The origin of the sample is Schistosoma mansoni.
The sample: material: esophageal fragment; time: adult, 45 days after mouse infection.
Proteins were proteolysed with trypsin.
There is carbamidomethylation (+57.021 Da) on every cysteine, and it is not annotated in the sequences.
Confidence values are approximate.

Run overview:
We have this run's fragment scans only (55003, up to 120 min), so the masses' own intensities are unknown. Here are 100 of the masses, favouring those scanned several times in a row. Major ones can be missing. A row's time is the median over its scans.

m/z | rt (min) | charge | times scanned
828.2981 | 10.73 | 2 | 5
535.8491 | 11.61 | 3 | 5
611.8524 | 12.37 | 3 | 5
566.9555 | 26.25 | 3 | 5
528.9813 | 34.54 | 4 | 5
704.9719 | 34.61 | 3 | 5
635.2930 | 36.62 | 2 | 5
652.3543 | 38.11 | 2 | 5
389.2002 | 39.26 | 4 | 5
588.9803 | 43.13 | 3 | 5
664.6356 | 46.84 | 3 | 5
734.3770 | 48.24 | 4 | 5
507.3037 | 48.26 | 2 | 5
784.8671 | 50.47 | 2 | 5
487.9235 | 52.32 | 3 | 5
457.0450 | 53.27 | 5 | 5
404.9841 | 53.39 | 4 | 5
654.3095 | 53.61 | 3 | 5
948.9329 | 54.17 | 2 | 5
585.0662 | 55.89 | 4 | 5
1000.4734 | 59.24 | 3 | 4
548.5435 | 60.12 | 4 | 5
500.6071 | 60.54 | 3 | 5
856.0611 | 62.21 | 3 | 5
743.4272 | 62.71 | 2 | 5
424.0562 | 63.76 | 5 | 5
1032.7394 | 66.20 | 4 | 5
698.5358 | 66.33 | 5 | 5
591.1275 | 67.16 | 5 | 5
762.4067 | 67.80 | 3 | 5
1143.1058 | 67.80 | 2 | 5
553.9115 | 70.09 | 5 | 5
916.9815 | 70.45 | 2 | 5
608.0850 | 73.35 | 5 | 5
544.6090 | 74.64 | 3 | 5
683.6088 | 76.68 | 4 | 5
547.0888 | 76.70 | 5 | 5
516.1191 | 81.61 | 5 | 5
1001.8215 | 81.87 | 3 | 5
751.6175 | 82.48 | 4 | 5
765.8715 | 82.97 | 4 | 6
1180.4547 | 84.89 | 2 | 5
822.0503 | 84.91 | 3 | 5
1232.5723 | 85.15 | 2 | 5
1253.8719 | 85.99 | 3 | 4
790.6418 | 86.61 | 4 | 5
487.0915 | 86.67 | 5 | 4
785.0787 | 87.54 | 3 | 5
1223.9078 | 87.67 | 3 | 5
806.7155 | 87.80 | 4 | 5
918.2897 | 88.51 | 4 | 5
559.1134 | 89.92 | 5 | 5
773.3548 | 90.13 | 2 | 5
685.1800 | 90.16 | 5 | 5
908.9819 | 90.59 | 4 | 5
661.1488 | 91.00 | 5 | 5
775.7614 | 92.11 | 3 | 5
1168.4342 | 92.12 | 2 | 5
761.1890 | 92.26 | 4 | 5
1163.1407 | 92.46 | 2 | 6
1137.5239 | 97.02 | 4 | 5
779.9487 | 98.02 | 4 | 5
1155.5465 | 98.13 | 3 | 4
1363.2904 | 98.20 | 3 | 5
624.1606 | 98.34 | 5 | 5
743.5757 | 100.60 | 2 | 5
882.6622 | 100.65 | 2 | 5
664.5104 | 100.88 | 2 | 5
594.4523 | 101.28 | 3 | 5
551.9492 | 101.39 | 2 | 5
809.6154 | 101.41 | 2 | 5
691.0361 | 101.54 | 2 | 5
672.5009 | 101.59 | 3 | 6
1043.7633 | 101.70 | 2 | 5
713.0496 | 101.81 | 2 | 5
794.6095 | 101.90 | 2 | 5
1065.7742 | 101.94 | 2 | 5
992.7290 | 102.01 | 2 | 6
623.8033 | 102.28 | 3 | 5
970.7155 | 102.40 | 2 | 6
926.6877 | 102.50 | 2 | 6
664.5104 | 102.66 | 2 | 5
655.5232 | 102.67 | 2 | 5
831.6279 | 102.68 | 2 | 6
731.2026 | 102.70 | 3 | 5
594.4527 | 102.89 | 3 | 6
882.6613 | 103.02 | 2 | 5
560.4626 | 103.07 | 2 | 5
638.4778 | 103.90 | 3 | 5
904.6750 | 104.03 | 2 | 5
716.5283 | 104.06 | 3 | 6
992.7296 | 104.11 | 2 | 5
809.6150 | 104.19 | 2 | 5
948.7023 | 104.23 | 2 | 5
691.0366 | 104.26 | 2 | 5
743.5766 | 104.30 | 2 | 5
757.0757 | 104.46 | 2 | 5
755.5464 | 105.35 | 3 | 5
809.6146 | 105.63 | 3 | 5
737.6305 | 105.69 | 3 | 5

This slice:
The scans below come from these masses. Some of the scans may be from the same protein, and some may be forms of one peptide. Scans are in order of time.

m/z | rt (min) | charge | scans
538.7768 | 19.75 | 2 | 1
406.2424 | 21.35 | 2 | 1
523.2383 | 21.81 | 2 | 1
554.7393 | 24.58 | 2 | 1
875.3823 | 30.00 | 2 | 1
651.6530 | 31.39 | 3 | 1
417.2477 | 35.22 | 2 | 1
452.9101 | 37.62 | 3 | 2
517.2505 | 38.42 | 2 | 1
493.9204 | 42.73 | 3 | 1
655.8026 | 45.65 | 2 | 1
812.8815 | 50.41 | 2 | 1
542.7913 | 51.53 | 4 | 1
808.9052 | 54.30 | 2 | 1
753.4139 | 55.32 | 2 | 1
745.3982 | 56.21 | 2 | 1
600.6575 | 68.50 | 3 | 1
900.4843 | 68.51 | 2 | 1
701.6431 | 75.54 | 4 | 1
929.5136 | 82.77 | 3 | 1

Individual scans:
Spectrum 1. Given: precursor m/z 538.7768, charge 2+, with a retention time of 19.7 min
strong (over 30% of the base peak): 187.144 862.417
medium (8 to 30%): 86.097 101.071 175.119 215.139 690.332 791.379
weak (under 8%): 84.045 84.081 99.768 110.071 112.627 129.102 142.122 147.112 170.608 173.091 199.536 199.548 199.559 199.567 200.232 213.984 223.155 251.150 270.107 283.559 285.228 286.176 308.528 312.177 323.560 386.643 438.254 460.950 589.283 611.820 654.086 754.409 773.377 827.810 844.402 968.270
Interpreted peaks: L/I immonium = 86.097, H immonium = 110.071, internal-AT = 173.091, y1 = 175.119, a2 = 187.144, b2 = 215.139, b3 = 286.176, y2 = 312.177, y4 = 589.283, y5 = 690.332, y6 = 791.379, y7-H2O = 844.402, y7 = 862.417
Assignment: TIATTNYHR
Certainty: confident, 99%
From: SH2 domain-containing protein (A0A5K4F5P4)

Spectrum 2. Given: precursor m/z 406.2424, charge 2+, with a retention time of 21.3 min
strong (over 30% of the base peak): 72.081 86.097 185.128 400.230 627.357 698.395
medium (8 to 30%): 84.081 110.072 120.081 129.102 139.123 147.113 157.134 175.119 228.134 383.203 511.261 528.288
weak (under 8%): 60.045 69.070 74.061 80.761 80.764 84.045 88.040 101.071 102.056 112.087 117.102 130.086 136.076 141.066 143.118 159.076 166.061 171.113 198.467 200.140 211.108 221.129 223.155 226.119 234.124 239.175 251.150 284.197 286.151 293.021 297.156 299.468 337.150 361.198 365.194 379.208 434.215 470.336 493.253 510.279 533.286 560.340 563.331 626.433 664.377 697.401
Interpreted peaks: V immonium = 72.081, Q-NH3 immonium = 84.045, L/I immonium = 86.097, Q immonium = 101.071, R-NH3 immonium = 112.087, internal-AV-CO = 143.118, a2 = 157.134, internal-AV = 171.113, y1 = 175.119, b2 = 185.128, internal-VQ-CO = 200.140, internal-QP = 226.119, internal-VQ = 228.134, b3 = 284.197, y2-NH3 = 286.151, y3-NH3 = 383.203, y3 = 400.230, y4-H2O = 510.279, y4-NH3 = 511.261, y4 = 528.288, y5 = 627.357, y6 = 698.395
Assignment: IAVQPQR
Certainty: confident, 99%
From: SH2 domain-containing protein (A0A5K4F5P4)

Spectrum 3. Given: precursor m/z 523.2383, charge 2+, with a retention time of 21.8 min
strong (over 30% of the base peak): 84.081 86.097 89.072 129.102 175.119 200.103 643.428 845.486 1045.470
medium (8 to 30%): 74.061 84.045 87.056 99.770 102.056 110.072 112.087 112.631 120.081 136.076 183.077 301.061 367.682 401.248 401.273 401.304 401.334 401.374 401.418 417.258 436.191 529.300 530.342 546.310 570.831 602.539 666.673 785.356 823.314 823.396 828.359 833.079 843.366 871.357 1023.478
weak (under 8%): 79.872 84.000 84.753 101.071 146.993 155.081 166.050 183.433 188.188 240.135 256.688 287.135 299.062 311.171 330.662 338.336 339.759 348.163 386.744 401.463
Interpreted peaks: none
Assignment: not identified

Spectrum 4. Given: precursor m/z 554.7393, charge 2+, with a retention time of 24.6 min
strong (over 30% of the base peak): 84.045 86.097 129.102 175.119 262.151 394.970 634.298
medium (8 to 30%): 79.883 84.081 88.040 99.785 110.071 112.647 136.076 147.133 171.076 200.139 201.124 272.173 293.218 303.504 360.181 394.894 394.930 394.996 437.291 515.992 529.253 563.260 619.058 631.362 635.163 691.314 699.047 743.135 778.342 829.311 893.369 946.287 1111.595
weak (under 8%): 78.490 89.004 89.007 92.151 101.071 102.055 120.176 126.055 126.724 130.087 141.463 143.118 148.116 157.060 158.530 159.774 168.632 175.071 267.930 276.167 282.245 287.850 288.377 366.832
Interpreted peaks: Q-NH3 immonium = 84.045, D immonium = 88.040, a1 = 101.071, y1 = 175.119, y2 = 262.151, y4 = 563.260, y5 = 634.298, y6 = 691.314, y7 = 778.342, b8-H2O = 829.311, y8 = 893.369
Assignment: QSDSGAWDSR
Certainty: confident, 99%
From: SH2 domain-containing protein (A0A5K4F5P4)

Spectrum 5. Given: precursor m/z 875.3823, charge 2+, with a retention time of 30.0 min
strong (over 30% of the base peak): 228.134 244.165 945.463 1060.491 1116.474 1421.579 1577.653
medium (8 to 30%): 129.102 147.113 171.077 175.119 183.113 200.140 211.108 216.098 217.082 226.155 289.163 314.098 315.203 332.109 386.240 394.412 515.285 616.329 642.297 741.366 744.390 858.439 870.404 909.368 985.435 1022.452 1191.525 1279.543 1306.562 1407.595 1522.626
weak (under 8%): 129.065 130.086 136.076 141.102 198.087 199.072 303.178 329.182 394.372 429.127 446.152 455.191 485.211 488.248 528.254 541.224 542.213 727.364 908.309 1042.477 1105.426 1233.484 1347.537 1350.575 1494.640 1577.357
Interpreted peaks: y1-H2O = 129.102, y1-NH3 = 130.086, y1 = 147.113, internal-NT-H2O = 198.087, internal-TD-H2O = 199.072, a2 = 200.140, b2-NH3 = 211.108, internal-NT = 216.098, internal-TD = 217.082, y2-H2O = 226.155, b2 = 228.134, y2 = 244.165, internal-TDD-H2O = 314.098, y3 = 315.203, b3 = 329.182, internal-TDD = 332.109, y4 = 386.240, internal-NTDD = 446.152, y5 = 515.285, b5-H2O = 541.224, b5-NH3 = 542.213, y6 = 616.329, y7-NH3 = 727.364, y7 = 744.390, y8 = 858.439, y9 = 945.463, y10-H2O = 1042.477, y10 = 1060.491, y11 = 1191.525, y12 = 1306.562, y13 = 1421.579, y14 = 1522.626
Assignment: LNTDDMDSNQTEAAPK
Certainty: confident, 99%
From: SUI1 domain-containing protein (A0A3Q0KI18)
Likely co-fragmented peptide: AGESGAYMDEVNHTDR (2+), giving b2 = 129.065, y1 = 175.119, y4 = 528.254, y5 = 642.297, y6 = 741.366, y7 = 870.404, y8 = 985.435, y9 = 1116.474, y10 = 1279.543, y11 = 1350.575, y12 = 1407.595

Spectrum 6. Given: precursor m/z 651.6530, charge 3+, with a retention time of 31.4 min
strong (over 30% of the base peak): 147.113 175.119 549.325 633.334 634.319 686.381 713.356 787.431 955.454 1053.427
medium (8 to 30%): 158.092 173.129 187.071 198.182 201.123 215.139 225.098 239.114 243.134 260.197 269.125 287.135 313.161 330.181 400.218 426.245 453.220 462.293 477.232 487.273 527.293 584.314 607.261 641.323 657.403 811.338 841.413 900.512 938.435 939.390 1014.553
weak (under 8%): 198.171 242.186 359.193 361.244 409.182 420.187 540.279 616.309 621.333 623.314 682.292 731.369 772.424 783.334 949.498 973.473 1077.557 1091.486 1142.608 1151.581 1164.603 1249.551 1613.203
Interpreted peaks: y1 = 147.113, internal-GE = 187.071, internal-LT = 215.139, internal-HS = 225.098, internal-TH = 239.114, y2-H2O = 242.186, y2 = 260.197, b3-H3PO4 = 313.161, y3 = 361.244, b4-H3PO4 = 426.245, y4 = 462.293, b5-H3PO4 = 527.293, y5 = 549.325, b6-H3PO4 = 584.314, b5-H2O = 607.261, b6 = 682.292, y6 = 686.381, b7-H3PO4 = 713.356, a7 = 783.334, y7 = 787.431, b7 = 811.338, b8-H3PO4 = 841.413, y8 = 900.512, b8 = 939.390, b9-H3PO4 = 955.454, y9 = 1014.553, b9 = 1053.427, y10 = 1142.608, b11-H2O = 1249.551
Assignment: SRS(ph)LTGEQNLTHSTTLK
Certainty: tentative, 60%
Competing matches: S(ph)RSLTGEQNLTHSTTLK, doubtful, 35%
From: SH2 domain-containing protein (A0A5K4F5P4)

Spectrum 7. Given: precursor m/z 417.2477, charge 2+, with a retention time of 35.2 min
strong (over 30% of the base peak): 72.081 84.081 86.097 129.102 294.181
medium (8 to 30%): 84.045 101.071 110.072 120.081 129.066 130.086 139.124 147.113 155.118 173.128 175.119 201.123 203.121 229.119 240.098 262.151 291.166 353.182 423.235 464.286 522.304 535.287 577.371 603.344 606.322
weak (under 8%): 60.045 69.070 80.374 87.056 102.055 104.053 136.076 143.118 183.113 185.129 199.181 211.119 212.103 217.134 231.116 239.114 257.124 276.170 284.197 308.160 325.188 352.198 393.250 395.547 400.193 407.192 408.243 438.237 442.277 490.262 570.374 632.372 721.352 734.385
Interpreted peaks: V immonium = 72.081, Q-NH3 immonium = 84.045, K-NH3 immonium = 84.081, L/I immonium = 86.097, a1 = 101.071, F immonium = 120.081, y1-H2O = 129.102, y1-NH3 = 130.086, y1 = 147.113, internal-IA = 185.129, b2-H2O = 239.114, b2-NH3 = 240.098, b2 = 257.124, y2-H2O = 276.170, internal-IAV = 284.197, y2 = 294.181, b3-H2O = 352.198, b3-NH3 = 353.182, y3 = 393.250, parent-H2O++ = 408.243, b4-H2O = 423.235, y4 = 464.286, b5-H2O = 522.304, y5 = 577.371
Assignment: QQIAVFK
Certainty: confident, 99%
From: SUI1 domain-containing protein (A0A3Q0KI18)

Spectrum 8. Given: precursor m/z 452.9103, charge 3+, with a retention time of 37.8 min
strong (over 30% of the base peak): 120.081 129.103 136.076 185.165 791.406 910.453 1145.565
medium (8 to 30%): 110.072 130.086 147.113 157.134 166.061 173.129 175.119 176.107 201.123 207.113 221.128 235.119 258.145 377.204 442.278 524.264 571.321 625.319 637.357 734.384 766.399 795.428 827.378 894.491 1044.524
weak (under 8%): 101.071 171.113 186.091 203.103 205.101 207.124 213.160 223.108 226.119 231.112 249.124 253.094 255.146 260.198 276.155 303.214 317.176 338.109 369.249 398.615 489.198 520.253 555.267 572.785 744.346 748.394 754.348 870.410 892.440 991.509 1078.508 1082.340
Interpreted peaks: H immonium = 110.072, F immonium = 120.081, y1-H2O = 129.103, y1-NH3 = 130.086, y1 = 147.113, a2 = 185.165, b2 = 213.160, y2-H2O = 258.145, y2 = 276.155, y3 = 377.204, internal-PHDGI = 520.253, y10++ = 572.785, y5 = 625.319, y7 = 795.428, y8-H2O = 892.440, y8 = 910.453
Assignment: VIPHDGITFTEK
Certainty: confident, 99%
From: SH2 domain-containing protein (A0A5K4F5P4)

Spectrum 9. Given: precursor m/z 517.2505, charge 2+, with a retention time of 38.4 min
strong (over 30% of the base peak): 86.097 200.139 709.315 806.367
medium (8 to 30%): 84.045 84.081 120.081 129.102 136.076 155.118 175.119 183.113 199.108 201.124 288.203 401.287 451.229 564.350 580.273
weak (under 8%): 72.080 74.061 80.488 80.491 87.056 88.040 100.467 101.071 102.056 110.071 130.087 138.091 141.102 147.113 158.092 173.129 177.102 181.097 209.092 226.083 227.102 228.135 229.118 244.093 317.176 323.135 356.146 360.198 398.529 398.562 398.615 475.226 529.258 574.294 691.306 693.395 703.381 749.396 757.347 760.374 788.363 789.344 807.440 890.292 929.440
Interpreted peaks: E-H2O immonium = 84.045, L/I immonium = 86.097, a1 = 87.056, E immonium = 102.056, F immonium = 120.081, y1-NH3 = 158.092, y1 = 175.119, a2 = 200.139, b2 = 228.135, internal-PEE = 356.146, y3 = 451.229, y4 = 580.273, y5-H2O = 691.306, y5 = 709.315, y6-H2O = 788.363, y6-NH3 = 789.344, y6 = 806.367
Assignment: NLPEEFER
Certainty: confident, 99%
From: SUI1 domain-containing protein (A0A3Q0KI18)
Likely co-fragmented peptide: EPNEYILR (2+), giving b2 = 227.102, y2 = 288.203, y3 = 401.287, y4 = 564.350, y5 = 693.395, y6 = 807.440

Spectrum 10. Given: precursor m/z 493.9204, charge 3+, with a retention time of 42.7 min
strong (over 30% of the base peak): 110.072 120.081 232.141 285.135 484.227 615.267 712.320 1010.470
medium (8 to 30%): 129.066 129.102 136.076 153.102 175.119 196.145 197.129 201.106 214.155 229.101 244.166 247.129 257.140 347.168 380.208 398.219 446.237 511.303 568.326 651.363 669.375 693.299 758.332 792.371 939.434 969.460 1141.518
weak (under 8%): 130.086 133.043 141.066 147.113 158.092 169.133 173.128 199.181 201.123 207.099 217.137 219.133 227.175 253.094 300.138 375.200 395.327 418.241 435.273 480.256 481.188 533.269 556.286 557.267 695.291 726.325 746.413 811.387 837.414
Interpreted peaks: H immonium = 110.072, F immonium = 120.081, y1-NH3 = 158.092, internal-VP-CO = 169.133, internal-TV-CO = 173.128, y1 = 175.119, internal-VP = 197.129, internal-LI-CO = 199.181, internal-PM-CO = 201.106, internal-TV = 201.123, internal-LI = 227.175, internal-PM = 229.101, y2 = 232.141, internal-HD = 253.094, a2 = 257.140, b2 = 285.135, y3 = 347.168, b3-H2O = 380.208, b3 = 398.219, internal-PMHD = 481.188, y4 = 484.227, b4 = 511.303, b5 = 568.326, y5 = 615.267, b6-H2O = 651.363, b6 = 669.375, y6-NH3 = 695.291, y6 = 712.320, y7 = 811.387, y9 = 969.460
Assignment: HFLIGTVPMHDGR
Certainty: confident, 99%
From: SH2 domain-containing protein (A0A5K4F5P4)

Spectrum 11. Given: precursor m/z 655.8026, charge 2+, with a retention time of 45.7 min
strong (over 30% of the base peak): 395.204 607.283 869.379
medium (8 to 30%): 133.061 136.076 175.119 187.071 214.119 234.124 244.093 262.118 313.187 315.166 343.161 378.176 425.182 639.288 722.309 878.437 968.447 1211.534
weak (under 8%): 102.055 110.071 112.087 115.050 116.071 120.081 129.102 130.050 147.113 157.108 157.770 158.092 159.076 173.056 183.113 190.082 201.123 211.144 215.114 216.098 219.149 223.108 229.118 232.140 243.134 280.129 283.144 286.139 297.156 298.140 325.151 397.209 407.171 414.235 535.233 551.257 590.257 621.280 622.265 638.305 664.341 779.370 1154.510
Interpreted peaks: E immonium = 102.055, R-NH3 immonium = 112.087, internal-GG = 115.050, F immonium = 120.081, a2 = 129.102, Y immonium = 136.076, y1-H2O = 157.108, y1-NH3 = 158.092, internal-GE-CO = 159.076, internal-DG = 173.056, y1 = 175.119, internal-GE = 187.071, internal-EV-CO = 201.123, b3 = 214.119, internal-EV = 229.118, internal-GGE = 244.093, internal-GEV = 286.139, a4 = 315.166, b4-H2O = 325.151, b4 = 343.161, y3-NH3 = 378.176, y3 = 395.204, y5-NH3 = 590.257, y5 = 607.283, y6 = 722.309, y7 = 869.379, y8 = 968.447, y10 = 1154.510, y11 = 1211.534
Assignment: VGGEVFDPDGYR
Certainty: confident, 98%
From: SH2 domain-containing protein (A0A5K4F5P4)

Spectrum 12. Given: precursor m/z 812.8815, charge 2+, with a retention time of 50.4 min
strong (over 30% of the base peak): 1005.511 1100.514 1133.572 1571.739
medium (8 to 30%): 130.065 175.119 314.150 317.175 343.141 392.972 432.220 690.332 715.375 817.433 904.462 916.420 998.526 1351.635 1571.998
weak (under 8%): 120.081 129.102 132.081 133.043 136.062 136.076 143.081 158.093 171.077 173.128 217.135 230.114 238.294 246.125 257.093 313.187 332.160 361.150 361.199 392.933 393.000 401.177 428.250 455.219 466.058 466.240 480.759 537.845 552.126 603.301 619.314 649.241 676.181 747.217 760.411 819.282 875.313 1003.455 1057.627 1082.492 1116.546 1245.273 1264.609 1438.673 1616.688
Interpreted peaks: y1-NH3 = 158.093, y1 = 175.119, a2 = 246.125, b3-H2O = 343.141, b3 = 361.150, y2 = 361.199, y6 = 760.411, y7 = 817.433, y8 = 904.462, y9 = 1005.511, y10-NH3 = 1116.546, y10 = 1133.572, y11 = 1264.609, y12 = 1351.635, y13 = 1438.673
Assignment: WSSMQTSGTQGLWR
Certainty: confident, 99%
From: SH2 domain-containing protein (A0A5K4F5P4)
Likely co-fragmented peptide: LSCGNCNSPFSIPSPESHSFGR (3+), giving y4 = 466.240, y5 = 603.301, y6 = 690.332, y8 = 916.420, y9 = 1003.455, y10 = 1100.514

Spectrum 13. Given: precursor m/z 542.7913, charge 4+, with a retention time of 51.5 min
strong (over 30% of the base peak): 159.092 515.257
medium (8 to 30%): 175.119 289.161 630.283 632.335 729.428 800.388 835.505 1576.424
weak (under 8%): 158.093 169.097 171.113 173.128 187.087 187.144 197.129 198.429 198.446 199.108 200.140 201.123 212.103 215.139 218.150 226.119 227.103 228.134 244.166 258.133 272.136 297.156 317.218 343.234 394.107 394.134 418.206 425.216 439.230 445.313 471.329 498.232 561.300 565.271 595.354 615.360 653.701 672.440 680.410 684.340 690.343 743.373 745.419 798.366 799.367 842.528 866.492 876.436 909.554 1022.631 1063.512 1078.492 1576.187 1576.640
Interpreted peaks: y1-NH3 = 158.093, W immonium = 159.092, internal-GL = 171.113, y1 = 175.119, internal-TI-CO = 187.144, internal-TI-H2O = 197.129, internal-PE-CO = 199.108, internal-NL-CO = 200.140, internal-PN = 212.103, internal-TI = 215.139, internal-PE = 227.103, internal-NL = 228.134, y4++ = 258.133, y2-NH3 = 272.136, y2 = 289.161, b3 = 343.234, y3 = 418.206, internal-PNNL = 439.230, b4 = 471.329, y4-NH3 = 498.232, y4 = 515.257, y5 = 630.283, y6 = 743.373, y7 = 800.388, b8 = 909.554, b9 = 1022.631
Assignment: KTIKPNNLLWCGLDPENR
Certainty: fairly confident, 90%
From: SH2 domain-containing protein (A0A5K4F5P4)

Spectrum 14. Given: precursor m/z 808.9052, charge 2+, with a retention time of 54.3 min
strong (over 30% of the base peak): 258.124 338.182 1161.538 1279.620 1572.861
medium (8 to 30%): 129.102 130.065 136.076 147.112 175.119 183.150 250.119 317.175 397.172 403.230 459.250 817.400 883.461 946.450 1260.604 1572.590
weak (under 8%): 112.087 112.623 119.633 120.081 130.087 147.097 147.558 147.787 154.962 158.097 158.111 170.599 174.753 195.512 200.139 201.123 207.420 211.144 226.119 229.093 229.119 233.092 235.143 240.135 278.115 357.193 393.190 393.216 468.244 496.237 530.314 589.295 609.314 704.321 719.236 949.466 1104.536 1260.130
Interpreted peaks: R-NH3 immonium = 112.087, y1 = 175.119, b2 = 258.124, b3 = 357.193, y3 = 403.230, y5 = 589.295, y6 = 704.321, y7 = 817.400, y8 = 946.450, y10 = 1161.538, y11 = 1260.604
Assignment: WAVVSQELDADVER
Certainty: fairly confident, 90%
From: Kinesin motor domain-containing protein (A0A5K4F717)

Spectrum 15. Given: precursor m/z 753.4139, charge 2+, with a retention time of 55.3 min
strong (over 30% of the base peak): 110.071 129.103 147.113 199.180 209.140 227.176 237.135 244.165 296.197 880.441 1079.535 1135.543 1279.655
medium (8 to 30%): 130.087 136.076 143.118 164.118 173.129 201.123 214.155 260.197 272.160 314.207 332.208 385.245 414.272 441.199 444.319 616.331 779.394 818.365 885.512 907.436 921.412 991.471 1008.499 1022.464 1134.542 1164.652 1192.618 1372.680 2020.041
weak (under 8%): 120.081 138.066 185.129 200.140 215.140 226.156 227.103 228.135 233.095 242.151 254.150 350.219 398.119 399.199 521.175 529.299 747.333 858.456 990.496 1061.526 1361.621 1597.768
Interpreted peaks: y1-H2O = 129.103, y1-NH3 = 130.087, Y immonium = 136.076, y1 = 147.113, internal-LS-CO = 173.129, internal-LA = 185.129, a2 = 199.180, internal-LS = 201.123, y2-H2O = 226.156, b2 = 227.176, y2 = 244.165, internal-SLA-H2O = 254.150, internal-SLA = 272.160, b3-H2O = 296.197, b3 = 314.207, internal-LSLA = 385.245, y4 = 414.272, y5 = 529.299, y6 = 616.331, y7 = 779.394, y8 = 880.441, y9-H2O = 990.496, y9-NH3 = 991.471, y9 = 1008.499, y10-H2O = 1061.526, y10 = 1079.535, y11 = 1192.618, y12 = 1279.655
Assignment: ILSLAQTYSDGLPK
Certainty: confident, 99%
From: SH2 domain-containing protein (A0A5K4F5P4)

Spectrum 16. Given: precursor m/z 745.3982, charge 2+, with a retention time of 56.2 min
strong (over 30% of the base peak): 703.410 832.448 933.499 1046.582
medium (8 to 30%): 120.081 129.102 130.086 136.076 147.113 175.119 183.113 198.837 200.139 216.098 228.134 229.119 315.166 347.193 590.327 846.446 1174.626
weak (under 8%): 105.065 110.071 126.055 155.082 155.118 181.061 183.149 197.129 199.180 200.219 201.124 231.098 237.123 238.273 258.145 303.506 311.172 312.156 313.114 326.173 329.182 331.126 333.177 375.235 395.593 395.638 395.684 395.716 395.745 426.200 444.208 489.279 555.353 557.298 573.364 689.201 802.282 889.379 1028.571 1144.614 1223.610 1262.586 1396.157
Interpreted peaks: y1 = 175.119, a2 = 201.124, internal-SQ = 216.098, b2 = 229.119, internal-TE = 231.098, internal-SQL-H2O = 311.172, internal-DSQ-H2O = 313.114, internal-NSI = 315.166, internal-SQL = 329.182, internal-DSQ = 331.126, y3 = 375.235, b4-H2O = 426.200, b4 = 444.208, y4 = 489.279, b5 = 557.298, y5 = 590.327, y6 = 703.410, y7 = 832.448, y8 = 933.499, y9-H2O = 1028.571, y9 = 1046.582
Assignment: LDSQLTELTNSIR
Certainty: confident, 99%
From: Syntaxin, putative (G4LVG4)

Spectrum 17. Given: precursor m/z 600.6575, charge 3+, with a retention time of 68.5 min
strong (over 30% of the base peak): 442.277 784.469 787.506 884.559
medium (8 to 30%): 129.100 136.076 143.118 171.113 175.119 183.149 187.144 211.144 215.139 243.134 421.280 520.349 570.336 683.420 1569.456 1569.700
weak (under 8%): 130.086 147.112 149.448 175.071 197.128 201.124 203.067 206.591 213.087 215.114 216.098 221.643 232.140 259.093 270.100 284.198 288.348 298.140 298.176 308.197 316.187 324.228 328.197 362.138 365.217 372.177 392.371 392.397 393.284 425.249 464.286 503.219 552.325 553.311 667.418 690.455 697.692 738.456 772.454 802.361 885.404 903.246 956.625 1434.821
Interpreted peaks: a2 = 143.118, b2 = 171.113, y1 = 175.119, internal-PI-CO = 183.149, internal-TI-CO = 187.144, internal-TI-H2O = 197.128, internal-PI = 211.144, y2-NH3 = 215.114, internal-TI = 215.139, y4++ = 221.643, y2 = 232.140, internal-LE = 243.134, internal-EE = 259.093, b3 = 284.198, internal-TIT-H2O = 298.176, internal-TIT = 316.187, y3-NH3 = 328.197, internal-MET = 362.138, internal-LEE = 372.177, y4-NH3 = 425.249, y4 = 442.277, internal-LEEM = 503.219, y5-NH3 = 553.311, y5 = 570.336, y6 = 683.420, y7 = 784.469, b7 = 802.361, b8-H2O = 885.404
Assignment: AVLEEMETITLQPIGR
Certainty: confident, 99%
From: SH2 domain-containing protein (A0A5K4F5P4)
Likely co-fragmented peptide: DSIPPLIVFAK (2+), giving y1 = 147.112, b2 = 203.067, y3 = 365.217, y4 = 464.286, y6 = 690.455, y7 = 787.506, y8 = 884.559

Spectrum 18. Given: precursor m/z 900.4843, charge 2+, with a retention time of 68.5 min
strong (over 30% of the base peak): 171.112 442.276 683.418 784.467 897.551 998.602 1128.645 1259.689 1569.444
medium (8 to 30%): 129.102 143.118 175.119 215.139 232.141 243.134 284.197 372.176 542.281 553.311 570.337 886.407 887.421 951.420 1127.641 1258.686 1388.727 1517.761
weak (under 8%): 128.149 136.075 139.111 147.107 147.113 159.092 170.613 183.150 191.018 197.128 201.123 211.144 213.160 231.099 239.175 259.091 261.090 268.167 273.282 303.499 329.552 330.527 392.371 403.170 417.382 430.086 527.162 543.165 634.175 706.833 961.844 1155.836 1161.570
Same neutral mass as scan 17, in a different charge state and at about the same time. Shared peaks include scan 17's b2, b3, y1, y2, y4, y5, y6 and y7.
Interpreted peaks: a2 = 143.118, b2 = 171.112, y1 = 175.119, internal-PI-CO = 183.150, internal-TI-H2O = 197.128, internal-PI = 211.144, internal-VL = 213.160, internal-TI = 215.139, internal-ET = 231.099, y2 = 232.141, internal-LE = 243.134, internal-EE = 259.091, internal-EM = 261.090, internal-PIG = 268.167, b3 = 284.197, internal-LEE = 372.176, y4 = 442.276, b5 = 542.281, y5-NH3 = 553.311, y5 = 570.337, y6 = 683.418, y7 = 784.467, y8 = 897.551, y9 = 998.602, y10 = 1127.641, y11 = 1258.686, y11 13C = 1259.689
Assignment: AVLEEMETITLQPIGR
Certainty: confident, 99%
From: SH2 domain-containing protein (A0A5K4F5P4)

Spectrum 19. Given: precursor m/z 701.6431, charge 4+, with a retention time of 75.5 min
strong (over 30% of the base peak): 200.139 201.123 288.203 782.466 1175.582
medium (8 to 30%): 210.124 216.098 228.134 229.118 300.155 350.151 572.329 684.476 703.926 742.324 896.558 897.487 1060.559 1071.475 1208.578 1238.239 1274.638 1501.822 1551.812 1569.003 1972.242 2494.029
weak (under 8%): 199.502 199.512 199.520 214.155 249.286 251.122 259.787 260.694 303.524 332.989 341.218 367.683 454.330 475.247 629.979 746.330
Interpreted peaks: a2 = 200.139, internal-IS = 201.123, b2-H2O = 210.124, b2 = 228.134, internal-LD = 229.118, y2 = 288.203, b3 = 341.218, internal-YW = 350.151, y6 = 684.476, y13++ = 703.926, y8 = 896.558
Assignment: QVLDTSKYWYLPGISRPDVIALLR
Certainty: fairly confident, 90%
From: SH2 domain-containing protein (A0A5K4F5P4)

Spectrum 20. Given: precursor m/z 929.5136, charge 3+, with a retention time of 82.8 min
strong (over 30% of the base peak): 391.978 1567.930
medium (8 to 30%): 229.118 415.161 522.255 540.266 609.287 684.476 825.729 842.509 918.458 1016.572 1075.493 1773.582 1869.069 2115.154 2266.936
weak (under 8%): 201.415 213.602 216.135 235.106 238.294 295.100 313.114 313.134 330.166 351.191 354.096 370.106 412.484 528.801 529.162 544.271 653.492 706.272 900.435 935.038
Interpreted peaks: internal-LDT = 330.166, b5-H2O = 522.255, b5 = 540.266, b6-H2O = 609.287, y6 = 684.476, b8 = 918.458, y16++ = 935.038, y17++ = 1016.572, y16 = 1869.069
Assignment: (pyro)-QVLDTSKYWYLPGISRPDVIALLR
Certainty: tentative, 60%
From: SH2 domain-containing protein (A0A5K4F5P4), if the peptide is right

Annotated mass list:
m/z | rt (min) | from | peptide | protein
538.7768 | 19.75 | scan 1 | TIATTNYHR | SH2 domain-containing protein (A0A5K4F5P4)
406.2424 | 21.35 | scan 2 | IAVQPQR | SH2 domain-containing protein (A0A5K4F5P4)
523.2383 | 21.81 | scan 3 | unlabelled | -
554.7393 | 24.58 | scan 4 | QSDSGAWDSR | SH2 domain-containing protein (A0A5K4F5P4)
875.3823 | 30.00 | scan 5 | LNTDDMDSNQTEAAPK | SUI1 domain-containing protein (A0A3Q0KI18)
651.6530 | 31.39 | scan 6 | SRS(ph)LTGEQNLTHSTTLK (site uncertain) | SH2 domain-containing protein (A0A5K4F5P4)
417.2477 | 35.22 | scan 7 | QQIAVFK | SUI1 domain-containing protein (A0A3Q0KI18)
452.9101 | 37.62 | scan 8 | VIPHDGITFTEK | SH2 domain-containing protein (A0A5K4F5P4)
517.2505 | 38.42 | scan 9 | NLPEEFER | SUI1 domain-containing protein (A0A3Q0KI18)
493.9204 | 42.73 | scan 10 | HFLIGTVPMHDGR | SH2 domain-containing protein (A0A5K4F5P4)
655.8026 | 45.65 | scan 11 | VGGEVFDPDGYR | SH2 domain-containing protein (A0A5K4F5P4)
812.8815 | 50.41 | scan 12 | WSSMQTSGTQGLWR | SH2 domain-containing protein (A0A5K4F5P4)
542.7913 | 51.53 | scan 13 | KTIKPNNLLWCGLDPENR | SH2 domain-containing protein (A0A5K4F5P4)
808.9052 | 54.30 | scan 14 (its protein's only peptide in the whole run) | WAVVSQELDADVER | Kinesin motor domain-containing protein (A0A5K4F717) (rests on one peptide)
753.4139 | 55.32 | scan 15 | ILSLAQTYSDGLPK | SH2 domain-containing protein (A0A5K4F5P4)
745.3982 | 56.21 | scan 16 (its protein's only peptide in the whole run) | LDSQLTELTNSIR | Syntaxin, putative (G4LVG4) (rests on one peptide)
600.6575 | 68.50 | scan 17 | AVLEEMETITLQPIGR | SH2 domain-containing protein (A0A5K4F5P4)
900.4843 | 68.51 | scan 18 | AVLEEMETITLQPIGR | SH2 domain-containing protein (A0A5K4F5P4)
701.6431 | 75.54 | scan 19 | QVLDTSKYWYLPGISRPDVIALLR | SH2 domain-containing protein (A0A5K4F5P4)
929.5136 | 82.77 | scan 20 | (pyro)-QVLDTSKYWYLPGISRPDVIALLR (uncertain) | SH2 domain-containing protein (A0A5K4F5P4), if the peptide is right

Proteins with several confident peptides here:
- Scans 1, 2, 4, 6, 8, 10, 11, 12, 13, 15, 17, 18 and 19: 12 peptides of SH2 domain-containing protein (A0A5K4F5P4). These scans cover residues 28-39, 104-113, 170-183, 269-285, 318-324, 400-415, 607-615, 679-702, 748-760, 864-877, 885-896 and 904-921 of its 983 residues. Scan 20 may belong here too.
- Scans 5, 7 and 9: 3 peptides of SUI1 domain-containing protein (A0A3Q0KI18). These scans cover residues 52-75 and 92-98 of its 178 residues.